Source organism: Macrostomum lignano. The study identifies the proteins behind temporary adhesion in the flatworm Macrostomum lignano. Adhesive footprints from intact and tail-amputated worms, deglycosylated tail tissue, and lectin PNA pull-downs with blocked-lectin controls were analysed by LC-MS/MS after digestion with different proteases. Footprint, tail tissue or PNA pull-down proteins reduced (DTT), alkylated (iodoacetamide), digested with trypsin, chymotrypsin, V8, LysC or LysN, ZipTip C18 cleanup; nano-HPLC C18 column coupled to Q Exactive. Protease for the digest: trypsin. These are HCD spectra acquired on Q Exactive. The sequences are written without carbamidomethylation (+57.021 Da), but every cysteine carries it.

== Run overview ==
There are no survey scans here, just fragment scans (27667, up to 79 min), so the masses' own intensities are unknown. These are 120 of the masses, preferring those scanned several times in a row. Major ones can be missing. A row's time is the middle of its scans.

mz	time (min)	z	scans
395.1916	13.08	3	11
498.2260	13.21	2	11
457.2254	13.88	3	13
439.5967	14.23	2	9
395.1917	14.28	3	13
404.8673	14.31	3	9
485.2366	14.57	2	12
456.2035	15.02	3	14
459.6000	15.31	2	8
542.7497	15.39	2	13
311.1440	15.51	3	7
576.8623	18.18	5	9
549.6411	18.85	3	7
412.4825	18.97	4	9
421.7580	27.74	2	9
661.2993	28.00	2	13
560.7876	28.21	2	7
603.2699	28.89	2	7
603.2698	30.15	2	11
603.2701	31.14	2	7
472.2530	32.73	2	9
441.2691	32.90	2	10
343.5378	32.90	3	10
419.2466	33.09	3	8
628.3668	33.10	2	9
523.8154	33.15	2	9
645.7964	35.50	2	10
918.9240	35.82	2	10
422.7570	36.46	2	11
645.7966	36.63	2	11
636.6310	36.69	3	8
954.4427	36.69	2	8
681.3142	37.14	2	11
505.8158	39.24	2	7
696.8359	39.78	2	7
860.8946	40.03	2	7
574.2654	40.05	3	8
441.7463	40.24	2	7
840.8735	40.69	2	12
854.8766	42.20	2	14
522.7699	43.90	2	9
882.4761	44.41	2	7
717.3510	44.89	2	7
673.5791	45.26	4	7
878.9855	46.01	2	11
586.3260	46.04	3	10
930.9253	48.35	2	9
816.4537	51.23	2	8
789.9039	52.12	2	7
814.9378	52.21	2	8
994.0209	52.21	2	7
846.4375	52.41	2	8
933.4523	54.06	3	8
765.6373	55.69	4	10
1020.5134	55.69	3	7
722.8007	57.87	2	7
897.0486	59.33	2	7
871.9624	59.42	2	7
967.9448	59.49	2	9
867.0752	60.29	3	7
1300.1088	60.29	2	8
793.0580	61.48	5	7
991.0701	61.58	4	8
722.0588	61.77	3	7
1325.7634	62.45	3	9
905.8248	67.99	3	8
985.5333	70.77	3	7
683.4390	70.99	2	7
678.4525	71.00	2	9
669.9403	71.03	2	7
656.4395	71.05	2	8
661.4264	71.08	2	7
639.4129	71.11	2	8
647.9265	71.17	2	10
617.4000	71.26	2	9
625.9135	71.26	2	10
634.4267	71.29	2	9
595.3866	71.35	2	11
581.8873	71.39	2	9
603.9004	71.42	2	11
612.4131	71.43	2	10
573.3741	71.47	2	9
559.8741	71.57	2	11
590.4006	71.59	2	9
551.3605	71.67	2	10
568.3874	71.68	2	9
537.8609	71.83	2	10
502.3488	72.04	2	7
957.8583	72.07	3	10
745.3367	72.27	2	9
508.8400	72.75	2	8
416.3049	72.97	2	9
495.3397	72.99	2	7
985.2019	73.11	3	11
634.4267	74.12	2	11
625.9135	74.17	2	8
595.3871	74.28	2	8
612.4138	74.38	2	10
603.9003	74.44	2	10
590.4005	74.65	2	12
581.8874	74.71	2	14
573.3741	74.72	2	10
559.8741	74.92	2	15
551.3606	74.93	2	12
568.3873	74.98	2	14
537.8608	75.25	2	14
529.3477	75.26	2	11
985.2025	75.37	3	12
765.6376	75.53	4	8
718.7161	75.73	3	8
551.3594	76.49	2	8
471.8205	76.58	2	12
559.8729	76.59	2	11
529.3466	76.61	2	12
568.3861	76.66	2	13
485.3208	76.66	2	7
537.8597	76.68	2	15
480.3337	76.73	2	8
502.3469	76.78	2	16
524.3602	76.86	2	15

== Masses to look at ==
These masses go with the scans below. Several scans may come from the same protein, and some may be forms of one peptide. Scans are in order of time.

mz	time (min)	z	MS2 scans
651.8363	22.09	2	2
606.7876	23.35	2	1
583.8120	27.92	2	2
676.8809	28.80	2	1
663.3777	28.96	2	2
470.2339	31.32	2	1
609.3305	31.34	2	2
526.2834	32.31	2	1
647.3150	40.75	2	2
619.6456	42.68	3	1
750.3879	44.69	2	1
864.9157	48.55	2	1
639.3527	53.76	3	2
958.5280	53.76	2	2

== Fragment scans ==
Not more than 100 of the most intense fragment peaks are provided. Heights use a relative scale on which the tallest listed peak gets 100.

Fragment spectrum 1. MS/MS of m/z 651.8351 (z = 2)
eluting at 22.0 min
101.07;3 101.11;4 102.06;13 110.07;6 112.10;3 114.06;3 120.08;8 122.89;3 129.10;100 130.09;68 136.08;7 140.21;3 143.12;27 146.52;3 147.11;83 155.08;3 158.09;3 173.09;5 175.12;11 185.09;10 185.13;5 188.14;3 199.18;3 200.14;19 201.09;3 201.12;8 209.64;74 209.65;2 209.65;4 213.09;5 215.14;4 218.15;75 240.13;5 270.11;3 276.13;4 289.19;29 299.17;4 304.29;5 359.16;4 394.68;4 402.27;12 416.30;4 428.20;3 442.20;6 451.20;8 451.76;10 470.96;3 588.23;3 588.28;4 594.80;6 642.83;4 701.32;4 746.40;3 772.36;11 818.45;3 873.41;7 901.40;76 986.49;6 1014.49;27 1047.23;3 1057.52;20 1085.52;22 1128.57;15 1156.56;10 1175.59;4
What each peak is: 129.10 [y1-H2O]; 147.11 [y1]; 901.40 [b9]; 218.15 [y2]; 130.09 [y1-NH3]; 289.19 [y3]; 1014.49 [b10]; 1085.52 [b11]; 1057.52 [a11]; 200.14 [y2-H2O]; 1128.57 [a12]; 102.06 [immonium E]; 402.27 [y4]; 772.36 [b8]; 1156.56 [b12]; 451.76 [y9(2+)]; 185.09 [b2]; 451.20 [b9(2+)]; 201.12 [y2-NH3]; 873.41 [a9]; 442.20 [b9-H2O(2+)]; 986.49 [a10]; 173.09 [int(AT)]; 185.13 [int(LA)]; 642.83 [precursor-H2O(2+)]; 101.11 [immonium K]; 701.32 [b7]; 746.40 [y8]; 201.09 [int(AE)]; 155.08 [int(AT-H2O)]; 114.06 [b1]
Hits:
1) [+42.0106]-AATDRGSAELAAK (confidence 0.99)

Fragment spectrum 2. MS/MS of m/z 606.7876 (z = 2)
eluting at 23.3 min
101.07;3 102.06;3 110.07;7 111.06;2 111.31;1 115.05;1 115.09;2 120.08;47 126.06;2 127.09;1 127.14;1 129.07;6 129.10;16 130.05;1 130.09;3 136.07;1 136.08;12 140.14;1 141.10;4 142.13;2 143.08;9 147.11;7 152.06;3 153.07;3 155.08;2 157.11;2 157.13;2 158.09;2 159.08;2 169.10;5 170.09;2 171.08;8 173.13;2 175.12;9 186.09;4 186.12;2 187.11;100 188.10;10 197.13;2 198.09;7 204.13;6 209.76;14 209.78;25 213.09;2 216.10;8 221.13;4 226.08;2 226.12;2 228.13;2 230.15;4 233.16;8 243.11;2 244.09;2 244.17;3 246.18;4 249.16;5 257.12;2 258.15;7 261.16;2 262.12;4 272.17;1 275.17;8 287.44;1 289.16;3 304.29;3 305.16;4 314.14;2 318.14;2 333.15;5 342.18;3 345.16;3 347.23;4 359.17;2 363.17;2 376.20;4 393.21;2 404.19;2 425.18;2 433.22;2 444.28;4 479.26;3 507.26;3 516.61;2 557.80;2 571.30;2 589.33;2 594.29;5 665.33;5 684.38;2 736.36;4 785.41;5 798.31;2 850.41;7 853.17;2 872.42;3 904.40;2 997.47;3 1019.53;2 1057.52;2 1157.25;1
What each peak is: 120.08 [immonium F]; 129.10 [y1-H2O]; 188.10 [a2]; 216.10 [b2]; 850.41 [y8]; 198.09 [b2-H2O]; 147.11 [y1]; 333.15 [int(FNA)]; 594.29 [y5]; 665.33 [y6]; 736.36 [y7]; 347.23 [y3]; 246.18 [y2]; 345.16 [b3-H2O]; 130.09 [y1-NH3]; 997.47 [y9]; 507.26 [y4]; 363.17 [b3]; 257.12 [int(NAA)]; 404.19 [int(FNAA)]
Hits:
1) NTFNAASCTVK (confidence 0.99)

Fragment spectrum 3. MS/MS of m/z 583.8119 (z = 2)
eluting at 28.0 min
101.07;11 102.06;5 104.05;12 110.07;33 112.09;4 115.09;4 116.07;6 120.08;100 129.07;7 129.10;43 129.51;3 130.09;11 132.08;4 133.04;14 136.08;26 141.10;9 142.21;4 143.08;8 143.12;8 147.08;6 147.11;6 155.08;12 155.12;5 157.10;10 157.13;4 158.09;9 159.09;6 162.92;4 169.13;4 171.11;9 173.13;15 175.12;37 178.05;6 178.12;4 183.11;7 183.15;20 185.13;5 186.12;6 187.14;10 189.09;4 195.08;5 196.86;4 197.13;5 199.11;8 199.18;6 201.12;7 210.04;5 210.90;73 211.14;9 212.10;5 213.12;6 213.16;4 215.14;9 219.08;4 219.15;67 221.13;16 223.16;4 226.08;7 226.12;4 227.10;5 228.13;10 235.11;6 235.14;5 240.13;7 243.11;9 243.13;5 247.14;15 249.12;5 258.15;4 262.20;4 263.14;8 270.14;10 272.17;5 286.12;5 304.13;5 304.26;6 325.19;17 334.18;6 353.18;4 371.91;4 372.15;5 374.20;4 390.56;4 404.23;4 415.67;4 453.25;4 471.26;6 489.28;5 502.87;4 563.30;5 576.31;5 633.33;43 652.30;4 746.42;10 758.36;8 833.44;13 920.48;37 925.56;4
What each peak is: 120.08 [immonium F]; 219.15 [a2]; 633.33 [y6]; 920.48 [y9]; 175.12 [y1]; 247.14 [b2]; 833.44 [y8]; 101.07 [immonium Q]; 746.42 [y7]; 158.09 [y1-NH3]; 240.13 [int(SIG-H2O)]; 334.18 [b3]; 489.28 [y4]; 576.31 [y5]; 258.15 [int(SIG)]; 112.09 [immonium R-NH3]
Hits:
1) VFSSIGSSVQR (confidence 0.99)

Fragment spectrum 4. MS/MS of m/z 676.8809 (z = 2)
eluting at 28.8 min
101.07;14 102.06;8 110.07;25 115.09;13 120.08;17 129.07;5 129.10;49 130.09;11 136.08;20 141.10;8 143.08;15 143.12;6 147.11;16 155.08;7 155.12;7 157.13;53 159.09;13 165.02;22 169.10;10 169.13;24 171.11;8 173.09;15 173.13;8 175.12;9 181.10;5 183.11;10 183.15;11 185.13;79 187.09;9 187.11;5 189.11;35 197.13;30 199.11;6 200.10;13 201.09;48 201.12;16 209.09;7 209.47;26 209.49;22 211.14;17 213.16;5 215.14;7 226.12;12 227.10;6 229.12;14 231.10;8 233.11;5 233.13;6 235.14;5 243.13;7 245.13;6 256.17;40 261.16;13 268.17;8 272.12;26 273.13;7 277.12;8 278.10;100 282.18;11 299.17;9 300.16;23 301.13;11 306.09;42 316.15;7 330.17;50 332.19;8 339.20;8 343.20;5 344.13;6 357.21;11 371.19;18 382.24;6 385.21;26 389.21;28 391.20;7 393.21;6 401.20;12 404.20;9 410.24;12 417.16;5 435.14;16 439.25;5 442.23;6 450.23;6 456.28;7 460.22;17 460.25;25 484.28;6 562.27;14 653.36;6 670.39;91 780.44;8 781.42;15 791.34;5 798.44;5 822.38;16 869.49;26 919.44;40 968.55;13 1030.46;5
What each peak is: 670.39 [y7]; 185.13 [b2]; 157.13 [a2]; 129.10 [y1-H2O]; 256.17 [b3]; 389.21 [y4]; 385.21 [b4]; 869.49 [y9]; 272.12 [int(AAE)]; 460.25 [y5]; 300.16 [int(AEV)]; 371.19 [int(AAEV)]; 147.11 [y1]; 781.42 [y8-NH3]; 101.07 [immonium Q]; 261.16 [y2]; 968.55 [y10]; 200.10 [int(AGA)]; 410.24 [int(AQPL)]; 130.09 [y1-NH3]; 282.18 [int(PLA)]; 357.21 [a4]; 299.17 [int(VAQ)]; 102.06 [immonium E]; 339.20 [int(QPL)]; 332.19 [y3]; 456.28 [a5]; 484.28 [b5]; 653.36 [y7-NH3]; 798.44 [y8]
Hits:
1) LAAEVAQPLAGANK (confidence 0.99)

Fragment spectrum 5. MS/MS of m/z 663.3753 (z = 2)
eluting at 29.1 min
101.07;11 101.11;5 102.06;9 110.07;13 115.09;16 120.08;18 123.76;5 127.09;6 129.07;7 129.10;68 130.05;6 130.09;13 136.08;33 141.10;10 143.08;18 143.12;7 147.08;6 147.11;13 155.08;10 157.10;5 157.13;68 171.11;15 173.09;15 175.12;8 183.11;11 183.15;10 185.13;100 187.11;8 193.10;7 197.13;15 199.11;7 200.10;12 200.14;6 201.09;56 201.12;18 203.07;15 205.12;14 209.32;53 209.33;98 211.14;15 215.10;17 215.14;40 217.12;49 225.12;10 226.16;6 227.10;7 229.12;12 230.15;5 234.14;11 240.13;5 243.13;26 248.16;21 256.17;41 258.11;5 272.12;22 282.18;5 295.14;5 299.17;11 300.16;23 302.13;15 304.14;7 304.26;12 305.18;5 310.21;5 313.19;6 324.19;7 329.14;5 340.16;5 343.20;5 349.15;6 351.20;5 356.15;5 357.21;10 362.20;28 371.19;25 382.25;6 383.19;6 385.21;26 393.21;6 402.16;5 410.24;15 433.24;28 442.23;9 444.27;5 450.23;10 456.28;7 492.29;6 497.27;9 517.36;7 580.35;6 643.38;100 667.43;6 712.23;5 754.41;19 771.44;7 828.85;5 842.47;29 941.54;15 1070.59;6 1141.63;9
What each peak is: 185.13 [b2]; 643.38 [y7]; 129.10 [y1-H2O]; 157.13 [a2]; 217.12 [y2-NH3]; 256.17 [b3]; 842.47 [y9]; 362.20 [y4]; 433.24 [y5]; 385.21 [b4]; 371.19 [int(AAEV)]; 300.16 [int(AEV)]; 272.12 [int(AAE)]; 754.41 [y8-NH3]; 410.24 [int(AQPL)]; 941.54 [y10]; 130.09 [y1-NH3]; 147.11 [y1]; 200.10 [int(AGA)]; 299.17 [int(VAQ)]; 234.14 [y2]; 101.07 [immonium Q]; 357.21 [a4]; 1141.63 [y12]; 497.27 [int(PLAGAS)]; 102.06 [immonium E]; 771.44 [y8]; 313.19 [y7-H2O(2+)]; 1070.59 [y11]; 282.18 [int(PLA)]; 101.11 [immonium K]; 305.18 [y3]
Hits:
1) LAAEVAQPLAGASK (confidence 0.99)

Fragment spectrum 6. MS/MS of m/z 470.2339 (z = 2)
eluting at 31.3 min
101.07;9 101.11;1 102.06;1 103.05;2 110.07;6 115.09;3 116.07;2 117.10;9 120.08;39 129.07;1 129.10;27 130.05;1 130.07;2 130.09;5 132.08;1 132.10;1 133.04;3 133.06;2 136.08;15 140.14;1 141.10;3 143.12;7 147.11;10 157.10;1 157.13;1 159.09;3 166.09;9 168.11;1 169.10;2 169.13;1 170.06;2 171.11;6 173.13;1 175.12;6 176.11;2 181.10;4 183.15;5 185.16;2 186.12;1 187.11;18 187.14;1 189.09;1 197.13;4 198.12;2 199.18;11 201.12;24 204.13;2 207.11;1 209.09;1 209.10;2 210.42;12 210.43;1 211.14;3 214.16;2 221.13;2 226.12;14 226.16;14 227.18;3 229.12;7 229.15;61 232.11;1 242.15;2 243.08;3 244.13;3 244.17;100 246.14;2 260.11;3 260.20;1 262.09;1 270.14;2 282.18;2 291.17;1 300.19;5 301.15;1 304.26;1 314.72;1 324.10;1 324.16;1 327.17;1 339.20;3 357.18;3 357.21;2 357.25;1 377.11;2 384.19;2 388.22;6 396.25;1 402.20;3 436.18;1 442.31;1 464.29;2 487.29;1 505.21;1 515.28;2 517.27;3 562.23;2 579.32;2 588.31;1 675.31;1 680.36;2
What each peak is: no assignments
Hits: no peptide assigned

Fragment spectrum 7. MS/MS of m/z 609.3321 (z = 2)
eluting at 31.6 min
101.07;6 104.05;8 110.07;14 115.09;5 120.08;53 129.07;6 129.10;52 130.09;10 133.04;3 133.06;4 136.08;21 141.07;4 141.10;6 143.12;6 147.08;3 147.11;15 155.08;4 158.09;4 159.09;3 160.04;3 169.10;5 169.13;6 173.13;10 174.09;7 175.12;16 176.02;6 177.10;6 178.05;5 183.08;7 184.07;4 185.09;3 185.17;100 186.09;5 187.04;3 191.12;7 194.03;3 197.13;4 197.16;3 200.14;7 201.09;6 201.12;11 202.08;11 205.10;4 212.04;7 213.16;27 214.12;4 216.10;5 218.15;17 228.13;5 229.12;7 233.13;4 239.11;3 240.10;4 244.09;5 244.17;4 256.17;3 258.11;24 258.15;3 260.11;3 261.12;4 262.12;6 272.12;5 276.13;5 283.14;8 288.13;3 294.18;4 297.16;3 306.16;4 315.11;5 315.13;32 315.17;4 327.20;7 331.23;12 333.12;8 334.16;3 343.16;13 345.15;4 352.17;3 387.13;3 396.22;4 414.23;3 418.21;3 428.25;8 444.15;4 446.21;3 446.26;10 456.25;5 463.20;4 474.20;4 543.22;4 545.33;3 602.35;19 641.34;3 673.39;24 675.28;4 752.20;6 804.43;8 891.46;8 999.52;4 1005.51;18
What each peak is: 185.17 [a2]; 129.10 [y1-H2O]; 213.16 [b2]; 673.39 [y7]; 602.35 [y6]; 1005.51 [y10]; 218.15 [y2]; 147.11 [y1]; 343.16 [int(AGVD)]; 331.23 [y3]; 201.12 [y2-NH3]; 446.26 [y4]; 130.09 [y1-NH3]; 104.05 [immonium M]; 891.46 [y9]; 333.12 [int(NSM)]; 804.43 [y8]; 428.25 [y4-H2O]; 200.14 [y2-H2O]; 327.20 [b3]; 228.13 [int(AGV)]; 315.11 [int(NSM-H2O)]; 272.12 [int(GVD)]; 396.22 [b4-H2O]; 414.23 [b4]; 545.33 [y5]; 260.11 [int(MAG)]
Hits:
1) IVNSMAGVDIAK (confidence 0.99)

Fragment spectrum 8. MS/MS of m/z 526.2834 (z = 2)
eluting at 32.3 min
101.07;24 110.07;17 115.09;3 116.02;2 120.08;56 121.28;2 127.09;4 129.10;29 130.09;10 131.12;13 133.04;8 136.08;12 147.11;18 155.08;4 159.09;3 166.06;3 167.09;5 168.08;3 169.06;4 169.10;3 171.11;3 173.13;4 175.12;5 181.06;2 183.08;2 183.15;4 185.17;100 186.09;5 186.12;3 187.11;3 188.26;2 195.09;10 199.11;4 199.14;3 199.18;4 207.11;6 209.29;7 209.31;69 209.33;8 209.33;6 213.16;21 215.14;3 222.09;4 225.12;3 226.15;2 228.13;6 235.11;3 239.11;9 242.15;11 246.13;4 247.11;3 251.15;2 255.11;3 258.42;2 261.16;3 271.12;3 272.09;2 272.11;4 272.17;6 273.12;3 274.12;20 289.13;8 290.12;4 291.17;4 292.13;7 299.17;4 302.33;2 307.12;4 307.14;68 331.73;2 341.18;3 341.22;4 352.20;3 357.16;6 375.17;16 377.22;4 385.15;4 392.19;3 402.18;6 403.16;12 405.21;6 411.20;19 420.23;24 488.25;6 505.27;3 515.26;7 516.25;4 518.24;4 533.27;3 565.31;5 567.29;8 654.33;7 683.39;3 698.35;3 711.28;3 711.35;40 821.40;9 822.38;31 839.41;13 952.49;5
What each peak is: 185.17 [a2]; 307.14 [y2]; 120.08 [immonium F]; 711.35 [y6]; 822.38 [y7-NH3]; 129.10 [y1-H2O]; 101.07 [immonium Q]; 420.23 [y3]; 213.16 [b2]; 274.12 [int(LC)]; 411.20 [y7-H2O(2+)]; 147.11 [y1]; 839.41 [y7]; 242.15 [int(LQ)]; 130.09 [y1-NH3]; 821.40 [y7-H2O]; 567.29 [y4]; 289.13 [y2-H2O]; 133.04 [immonium C(cam)]; 654.33 [y5]; 292.13 [int(GSF)]; 207.11 [int(SF-CO)]; 405.21 [int(GSFL)]; 952.49 [y8]; 186.09 [int(QG)]; 290.12 [y2-NH3]; 299.17 [int(LQG)]; 341.22 [b3]; 246.13 [int(LC-CO)]; 273.12 [int(QGS)]; 235.11 [int(SF)]; 261.16 [int(FL)]; 255.11 [int(QGS-H2O)]
Hits:
1) VLQGSFLCK (confidence 0.99)

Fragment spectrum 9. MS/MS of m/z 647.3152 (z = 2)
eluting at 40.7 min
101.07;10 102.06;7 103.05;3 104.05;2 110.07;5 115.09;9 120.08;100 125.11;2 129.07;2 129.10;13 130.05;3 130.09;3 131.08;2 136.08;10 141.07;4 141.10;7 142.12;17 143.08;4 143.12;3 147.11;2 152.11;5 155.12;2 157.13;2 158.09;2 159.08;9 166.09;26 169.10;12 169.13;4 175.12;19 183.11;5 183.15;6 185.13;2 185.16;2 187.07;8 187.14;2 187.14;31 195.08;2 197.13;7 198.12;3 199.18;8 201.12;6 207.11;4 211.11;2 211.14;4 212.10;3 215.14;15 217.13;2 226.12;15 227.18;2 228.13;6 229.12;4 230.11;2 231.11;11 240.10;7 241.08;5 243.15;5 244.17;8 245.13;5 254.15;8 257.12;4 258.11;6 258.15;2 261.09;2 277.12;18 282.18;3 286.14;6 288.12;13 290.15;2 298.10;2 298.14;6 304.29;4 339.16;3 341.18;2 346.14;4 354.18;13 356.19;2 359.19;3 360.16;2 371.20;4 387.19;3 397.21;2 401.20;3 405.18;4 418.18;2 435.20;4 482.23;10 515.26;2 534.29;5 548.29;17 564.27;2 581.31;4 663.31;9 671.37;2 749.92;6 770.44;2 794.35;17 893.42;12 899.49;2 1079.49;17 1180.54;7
What each peak is: 187.14 [a2]; 175.12 [y1]; 1079.49 [y9]; 548.29 [y4]; 794.35 [y6]; 215.14 [b2]; 288.12 [int(TGE)]; 893.42 [y7]; 663.31 [y5]; 244.17 [a3]; 254.15 [b3-H2O]; 1180.54 [y10]; 102.06 [immonium E]; 197.13 [b2-H2O]; 286.14 [int(GEV)]; 435.20 [y3]; 346.14 [int(VMD)]; 387.19 [int(TGEV)]; 401.20 [b4]; 104.05 [immonium M]; 360.16 [int(EVM)]; 158.09 [y1-NH3]; 418.18 [y3-NH3]
Hits:
1) ITGEVMDIMER (confidence 0.99)

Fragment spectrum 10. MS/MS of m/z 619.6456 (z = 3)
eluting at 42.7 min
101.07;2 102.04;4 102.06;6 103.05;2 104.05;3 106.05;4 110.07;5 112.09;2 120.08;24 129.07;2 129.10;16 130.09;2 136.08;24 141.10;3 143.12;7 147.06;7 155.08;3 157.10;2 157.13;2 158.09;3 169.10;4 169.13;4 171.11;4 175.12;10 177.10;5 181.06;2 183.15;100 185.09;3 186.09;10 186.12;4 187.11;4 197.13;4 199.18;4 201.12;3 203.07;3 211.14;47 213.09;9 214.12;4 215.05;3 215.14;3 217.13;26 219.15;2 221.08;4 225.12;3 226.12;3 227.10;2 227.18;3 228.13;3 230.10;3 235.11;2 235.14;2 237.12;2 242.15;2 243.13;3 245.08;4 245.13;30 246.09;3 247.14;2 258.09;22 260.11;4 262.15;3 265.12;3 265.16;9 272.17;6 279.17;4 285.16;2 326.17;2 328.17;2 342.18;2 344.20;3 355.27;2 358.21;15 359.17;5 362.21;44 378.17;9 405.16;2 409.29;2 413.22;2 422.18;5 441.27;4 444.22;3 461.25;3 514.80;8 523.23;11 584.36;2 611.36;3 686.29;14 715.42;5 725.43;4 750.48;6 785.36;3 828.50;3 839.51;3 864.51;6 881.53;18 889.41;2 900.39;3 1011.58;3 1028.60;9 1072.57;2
What each peak is: 136.08 [immonium Y]; 358.21 [b7(2+)]; 686.29 [y5]; 523.23 [y4]; 175.12 [y1]; 378.17 [int(DVY)]; 102.06 [immonium E]; 422.18 [y3]; 715.42 [b7]; 260.11 [int(MAG)]; 169.13 [b3-H2O(2+)]; 828.50 [b8]; 262.15 [y2]; 104.05 [immonium M]; 900.39 [y7]; 158.09 [y1-NH3]; 785.36 [y6]; 1072.57 [b10]; 112.09 [immonium R-NH3]; 355.27 [b3]; 242.15 [int(AGI)]; 405.16 [y3-NH3]
Hits:
1) KLLTMAGIEDVYTCSR (confidence 0.99)

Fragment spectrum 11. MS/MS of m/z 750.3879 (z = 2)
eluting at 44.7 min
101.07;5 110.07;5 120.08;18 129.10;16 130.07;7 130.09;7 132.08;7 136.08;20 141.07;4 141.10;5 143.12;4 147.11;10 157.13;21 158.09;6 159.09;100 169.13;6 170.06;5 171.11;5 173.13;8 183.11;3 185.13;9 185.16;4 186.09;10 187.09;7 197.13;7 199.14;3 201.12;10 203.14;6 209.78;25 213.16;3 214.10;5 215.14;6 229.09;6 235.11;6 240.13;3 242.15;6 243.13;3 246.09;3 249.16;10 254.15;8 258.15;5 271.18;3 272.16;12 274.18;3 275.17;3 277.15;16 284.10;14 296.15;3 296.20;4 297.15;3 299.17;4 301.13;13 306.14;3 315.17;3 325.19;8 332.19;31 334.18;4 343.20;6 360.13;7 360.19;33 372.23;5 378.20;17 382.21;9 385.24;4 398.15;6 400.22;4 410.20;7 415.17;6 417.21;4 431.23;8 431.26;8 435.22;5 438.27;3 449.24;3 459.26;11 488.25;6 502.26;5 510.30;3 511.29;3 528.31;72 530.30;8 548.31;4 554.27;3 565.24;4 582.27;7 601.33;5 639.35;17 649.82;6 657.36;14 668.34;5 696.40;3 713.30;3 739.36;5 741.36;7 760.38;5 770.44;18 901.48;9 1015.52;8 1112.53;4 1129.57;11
What each peak is: 159.09 [immonium W]; 528.31 [y5]; 332.19 [y3]; 157.13 [a2]; 770.44 [y7]; 639.35 [y6-H2O]; 129.10 [y1-H2O]; 657.36 [y6]; 301.13 [int(WN)]; 1129.57 [y10]; 186.09 [int(GQ)]; 147.11 [y1]; 382.21 [int(PVGQ)]; 901.48 [y8]; 185.13 [b2]; 1015.52 [y9]; 431.26 [y4]; 254.15 [int(PVG)]; 582.27 [b5-NH3]; 360.13 [int(NNM)]; 130.09 [y1-NH3]; 197.13 [int(PV)]; 169.13 [int(PV-CO)]; 229.09 [int(NN)]; 415.17 [int(WNN)]; 215.14 [int(IE-CO)]; 158.09 [int(GQ-CO)]; 649.82 [y11-NH3(2+)]; 101.07 [immonium Q]; 258.15 [y2-NH3]; 1112.53 [y10-NH3]; 275.17 [y2]; 243.13 [int(IE)]; 713.30 [b6-NH3]; 511.29 [y5-NH3]; 315.17 [y3-NH3]; 246.09 [int(NM)]
Hits:
1) ALWNNMIEPVGQK (confidence 0.99)

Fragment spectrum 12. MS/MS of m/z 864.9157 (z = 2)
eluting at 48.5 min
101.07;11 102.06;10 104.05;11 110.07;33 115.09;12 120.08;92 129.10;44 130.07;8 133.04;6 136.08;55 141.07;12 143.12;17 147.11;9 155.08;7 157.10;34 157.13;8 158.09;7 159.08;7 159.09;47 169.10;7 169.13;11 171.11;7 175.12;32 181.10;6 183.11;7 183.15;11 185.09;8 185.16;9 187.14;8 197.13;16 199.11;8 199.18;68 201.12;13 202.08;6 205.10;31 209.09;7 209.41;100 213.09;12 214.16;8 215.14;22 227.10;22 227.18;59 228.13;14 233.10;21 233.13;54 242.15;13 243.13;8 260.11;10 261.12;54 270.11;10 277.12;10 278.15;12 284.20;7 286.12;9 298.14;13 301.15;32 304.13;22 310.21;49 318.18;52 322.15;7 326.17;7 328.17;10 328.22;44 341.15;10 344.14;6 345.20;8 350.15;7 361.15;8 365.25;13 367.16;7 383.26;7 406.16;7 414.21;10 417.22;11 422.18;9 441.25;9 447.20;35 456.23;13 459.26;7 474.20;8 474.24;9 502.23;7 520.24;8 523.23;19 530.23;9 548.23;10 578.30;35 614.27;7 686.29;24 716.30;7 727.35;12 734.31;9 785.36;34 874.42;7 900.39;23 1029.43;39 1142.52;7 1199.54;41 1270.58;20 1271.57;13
Relative to scan 10, the neutral mass is about 128.10 Da lighter. The peaks in common include scan 10's y1, y3, y4, y5, y6 and y7. Shifted by that mass: that scan's b3 to 227.18 (b2 here).
What each peak is: 199.18 [a2]; 227.18 [b2]; 136.08 [immonium Y]; 310.21 [b3-H2O]; 328.22 [b3]; 1199.54 [y10]; 1029.43 [y8]; 785.36 [y6]; 175.12 [y1]; 686.29 [y5]; 900.39 [y7]; 304.13 [int(TMA)]; 1270.58 [y11]; 523.23 [y4]; 242.15 [int(AGI)]; 417.22 [int(LTMA)]; 104.05 [immonium M]; 102.06 [immonium E]; 260.11 [int(MAG)]; 286.12 [int(TMA-H2O)]; 422.18 [y3]; 441.25 [b4-H2O]; 361.15 [int(TMAG)]; 1142.52 [y9]; 158.09 [y1-NH3]; 459.26 [b4]; 133.04 [immonium C(cam)]; 344.14 [int(EDV)]
Hits:
1) LLTMAGIEDVYTCSR (confidence 0.99)

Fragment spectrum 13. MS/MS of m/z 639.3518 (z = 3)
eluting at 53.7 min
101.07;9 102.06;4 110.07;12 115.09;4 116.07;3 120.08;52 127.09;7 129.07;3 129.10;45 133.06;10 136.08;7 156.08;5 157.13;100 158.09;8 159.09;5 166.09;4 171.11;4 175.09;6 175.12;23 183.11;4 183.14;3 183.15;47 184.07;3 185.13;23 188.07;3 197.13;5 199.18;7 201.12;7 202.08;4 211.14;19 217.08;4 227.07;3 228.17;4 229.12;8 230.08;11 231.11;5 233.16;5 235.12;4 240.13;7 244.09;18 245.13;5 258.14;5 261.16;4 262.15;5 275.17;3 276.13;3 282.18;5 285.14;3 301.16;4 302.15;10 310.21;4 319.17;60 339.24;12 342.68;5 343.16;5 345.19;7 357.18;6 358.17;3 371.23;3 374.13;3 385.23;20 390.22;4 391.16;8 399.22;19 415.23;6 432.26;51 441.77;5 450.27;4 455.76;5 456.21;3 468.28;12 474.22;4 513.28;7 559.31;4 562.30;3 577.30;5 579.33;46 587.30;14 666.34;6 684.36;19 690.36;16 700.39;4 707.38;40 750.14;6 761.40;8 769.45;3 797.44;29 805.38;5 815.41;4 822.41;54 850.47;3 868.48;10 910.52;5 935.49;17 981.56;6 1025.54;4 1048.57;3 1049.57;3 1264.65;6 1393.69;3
What each peak is: 157.13 [a2]; 319.17 [y3]; 822.41 [y7]; 120.08 [immonium F]; 432.26 [y4]; 183.15 [int(LP-CO)]; 579.33 [y5]; 707.38 [y6]; 185.13 [b2]; 175.12 [y1]; 684.36 [int(PIKESE)]; 211.14 [int(LP)]; 244.09 [int(DQ)]; 935.49 [y8]; 690.36 [y6-NH3]; 468.28 [int(PIKE)]; 339.24 [int(PIK)]; 868.48 [b8]; 302.15 [y3-NH3]; 101.07 [immonium Q]; 229.12 [int(ID)]; 761.40 [y13(2+)]; 158.09 [y1-NH3]; 391.16 [int(DQF)]; 240.13 [int(KE-H2O)]; 201.12 [int(ID-CO)]; 345.19 [y6-H2O(2+)]; 357.18 [int(IDQ)]; 415.23 [y4-NH3]; 981.56 [b9]; 1264.65 [y11]; 282.18 [b3]; 262.15 [y2]; 233.16 [int(FL-CO)]; 805.38 [y7-NH3]; 258.14 [int(KE)]; 245.13 [y2-NH3]; 217.08 [int(ES)]; 301.16 [y3-H2O]; 102.06 [immonium E]; 261.16 [int(FL)]; 474.22 [int(KESE)]; 171.11 [int(LG)]; 1393.69 [y12]; 1049.57 [y9 iso1]; 1048.57 [y9]; 371.23 [int(IKE)]; 276.13 [int(QF)]; 850.47 [b8-H2O]; 562.30 [y5-NH3]
Hits:
1) ALPIKESEIIDQFLGSR (confidence 0.99)

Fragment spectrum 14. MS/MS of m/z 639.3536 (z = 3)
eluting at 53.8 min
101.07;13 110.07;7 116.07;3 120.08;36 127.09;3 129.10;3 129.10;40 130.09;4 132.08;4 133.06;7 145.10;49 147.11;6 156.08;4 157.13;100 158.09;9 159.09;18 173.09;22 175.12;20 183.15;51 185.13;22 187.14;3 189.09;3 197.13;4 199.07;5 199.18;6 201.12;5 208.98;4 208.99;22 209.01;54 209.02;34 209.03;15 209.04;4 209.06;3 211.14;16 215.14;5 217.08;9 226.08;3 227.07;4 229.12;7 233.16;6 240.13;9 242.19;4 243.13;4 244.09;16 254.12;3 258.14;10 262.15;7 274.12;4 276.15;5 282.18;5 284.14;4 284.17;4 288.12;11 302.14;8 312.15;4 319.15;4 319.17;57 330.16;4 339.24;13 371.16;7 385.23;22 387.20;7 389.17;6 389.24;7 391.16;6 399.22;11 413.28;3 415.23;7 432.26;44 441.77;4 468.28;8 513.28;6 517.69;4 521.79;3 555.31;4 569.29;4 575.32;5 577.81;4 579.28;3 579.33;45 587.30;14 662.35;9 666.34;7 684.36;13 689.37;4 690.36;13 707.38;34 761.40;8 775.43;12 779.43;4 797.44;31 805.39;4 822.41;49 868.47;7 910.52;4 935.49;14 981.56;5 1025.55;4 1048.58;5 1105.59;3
Same precursor as scan 13 and at about the same time. Recurring here: that scan's y3, y4, y5, y6, y7, y8, y9 and y13(2+).
What each peak is: 157.13 [a2]; 319.17 [y3]; 822.41 [y7]; 579.33 [y5]; 432.26 [y4]; 120.08 [immonium F]; 707.38 [y6]; 185.13 [b2]; 175.12 [y1]; 935.49 [y8]; 101.07 [immonium Q]; 684.36 [int(PIKESE)]; 690.36 [y6-NH3]; 339.24 [int(PIK)]; 258.14 [int(LGS)]; 240.13 [int(LGS-H2O)]; 158.09 [y1-NH3]; 761.40 [y13(2+)]; 468.28 [int(PIKE)]; 302.14 [y3-NH3]; 868.47 [b8]; 262.15 [y2]; 415.23 [y4-NH3]; 391.16 [int(DQF)]; 1048.58 [y9]; 981.56 [b9]; 282.18 [b3]; 805.39 [y7-NH3]; 330.16 [int(SEI)]; 689.37 [y6-H2O]; 312.15 [int(SEI-H2O)]; 555.31 [int(PIKES)]
Hits:
1) ALPIKESEIIDQFLGSR (confidence 0.99)

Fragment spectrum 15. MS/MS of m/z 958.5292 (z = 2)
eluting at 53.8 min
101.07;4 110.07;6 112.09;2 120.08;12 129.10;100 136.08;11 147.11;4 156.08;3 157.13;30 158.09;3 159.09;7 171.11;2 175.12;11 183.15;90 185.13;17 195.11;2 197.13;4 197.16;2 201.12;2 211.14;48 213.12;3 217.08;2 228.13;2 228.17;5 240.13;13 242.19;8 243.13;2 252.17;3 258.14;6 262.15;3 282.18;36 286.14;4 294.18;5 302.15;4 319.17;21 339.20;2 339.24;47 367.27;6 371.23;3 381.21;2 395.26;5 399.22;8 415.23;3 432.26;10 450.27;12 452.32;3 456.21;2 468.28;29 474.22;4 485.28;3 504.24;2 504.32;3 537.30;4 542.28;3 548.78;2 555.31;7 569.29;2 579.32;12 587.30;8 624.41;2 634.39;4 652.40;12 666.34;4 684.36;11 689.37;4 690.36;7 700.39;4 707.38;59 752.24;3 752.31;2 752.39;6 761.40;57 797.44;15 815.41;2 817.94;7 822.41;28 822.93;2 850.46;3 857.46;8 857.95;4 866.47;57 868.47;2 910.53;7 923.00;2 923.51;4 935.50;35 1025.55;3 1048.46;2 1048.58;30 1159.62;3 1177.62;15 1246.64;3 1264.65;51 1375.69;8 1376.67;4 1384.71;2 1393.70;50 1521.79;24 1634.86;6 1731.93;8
The same neutral mass as scan 14, in a different charge state and at about the same time. Shared peaks include scan 14's y3, y4, y5, y6, y7, y8, y9 and y13(2+).
What each peak is: 183.15 [int(LP-CO)]; 707.38 [y6]; 866.47 [y15(2+)]; 761.40 [y13(2+)]; 1264.65 [y11]; 1393.70 [y12]; 211.14 [int(LP)]; 339.24 [int(PIK)]; 282.18 [b3]; 935.50 [y8]; 157.13 [a2]; 1048.58 [y9]; 468.28 [int(PIKE)]; 822.41 [y7]; 1521.79 [y13]; 319.17 [y3]; 185.13 [b2]; 1177.62 [y10]; 240.13 [int(KE-H2O)]; 120.08 [immonium F]; 652.40 [b6]; 579.32 [y5]; 684.36 [int(PIKESE)]; 175.12 [y1]; 432.26 [y4]; 1731.93 [y15]; 857.46 [y15-H2O(2+)]; 1375.69 [y12-H2O]; 242.19 [int(IK)]; 555.31 [int(PIKES)]; 817.94 [y14(2+)]; 690.36 [y6-NH3]; 752.39 [y13-H2O(2+)]; 367.27 [a4]; 258.14 [int(KE)]; 1634.86 [y14]; 395.26 [b4]; 857.95 [y15-NH3(2+)]; 101.07 [immonium Q]; 634.39 [b6-H2O]; 1376.67 [y12-NH3]; 474.22 [int(KESE)]; 302.15 [y3-NH3]; 689.37 [y6-H2O]; 262.15 [y2]; 371.23 [int(IKE)]; 452.32 [int(LPIK)]; 158.09 [y1-NH3]; 850.46 [b8-H2O]; 1246.64 [y11-H2O]; 415.23 [y4-NH3]; 1159.62 [y10-H2O]; 504.24 [int(IDQF)]; 243.13 [int(EI)]; 112.09 [immonium R-NH3]; 217.08 [int(ES)]; 624.41 [a6]; 171.11 [int(LG)]; 868.47 [b8]
Hits:
1) ALPIKESEIIDQFLGSR (confidence 0.99)

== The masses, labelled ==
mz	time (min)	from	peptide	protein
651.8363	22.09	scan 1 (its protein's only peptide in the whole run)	[+42.0106]-AATDRGSAELAAK	EF-hand domain-containing protein (A0A267F2D9) (rests on one peptide)
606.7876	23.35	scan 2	NTFNAASCTVK	DUF4139 domain-containing protein (A0A267EXD7)
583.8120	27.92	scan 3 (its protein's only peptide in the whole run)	VFSSIGSSVQR	PX domain-containing protein (A0A1I8GLH7) (rests on one peptide)
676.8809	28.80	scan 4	LAAEVAQPLAGANK	PHB domain-containing protein (A0A1I8HKJ4)
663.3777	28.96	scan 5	LAAEVAQPLAGASK	a variant or close relative of PHB domain-containing protein (A0A1I8HKJ4)
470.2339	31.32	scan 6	no label	-
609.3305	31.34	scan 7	IVNSMAGVDIAK	PHB domain-containing protein (A0A1I8HKJ4)
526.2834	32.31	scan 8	VLQGSFLCK	Triacylglycerol lipase (A0A1I8J9F0)
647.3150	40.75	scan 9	ITGEVMDIMER	PHB domain-containing protein (A0A1I8HKJ4)
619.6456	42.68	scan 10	KLLTMAGIEDVYTCSR	Small ribosomal subunit protein uS5 (A0A1I8HXS2)
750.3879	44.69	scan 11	ALWNNMIEPVGQK	Triacylglycerol lipase (A0A1I8J9F0)
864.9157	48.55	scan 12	LLTMAGIEDVYTCSR	Small ribosomal subunit protein uS5 (A0A1I8HXS2)
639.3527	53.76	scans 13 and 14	ALPIKESEIIDQFLGSR	Small ribosomal subunit protein uS5 (A0A1I8HXS2)
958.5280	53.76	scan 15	ALPIKESEIIDQFLGSR	Small ribosomal subunit protein uS5 (A0A1I8HXS2)

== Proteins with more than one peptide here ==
- Scans 4, 5, 7 and 9: 4 peptides of PHB domain-containing protein (A0A1I8HKJ4) or of its close relatives.
- Scans 8 and 11: 2 peptides of Triacylglycerol lipase (A0A1I8J9F0). These scans cover residues 289-297 and 380-392 of its 1321 residues.
- Scans 10, 12, 13, 14 and 15: 3 peptides of Small ribosomal subunit protein uS5 (A0A1I8HXS2). These scans cover residues 81-97 and 208-223 of its 810 residues.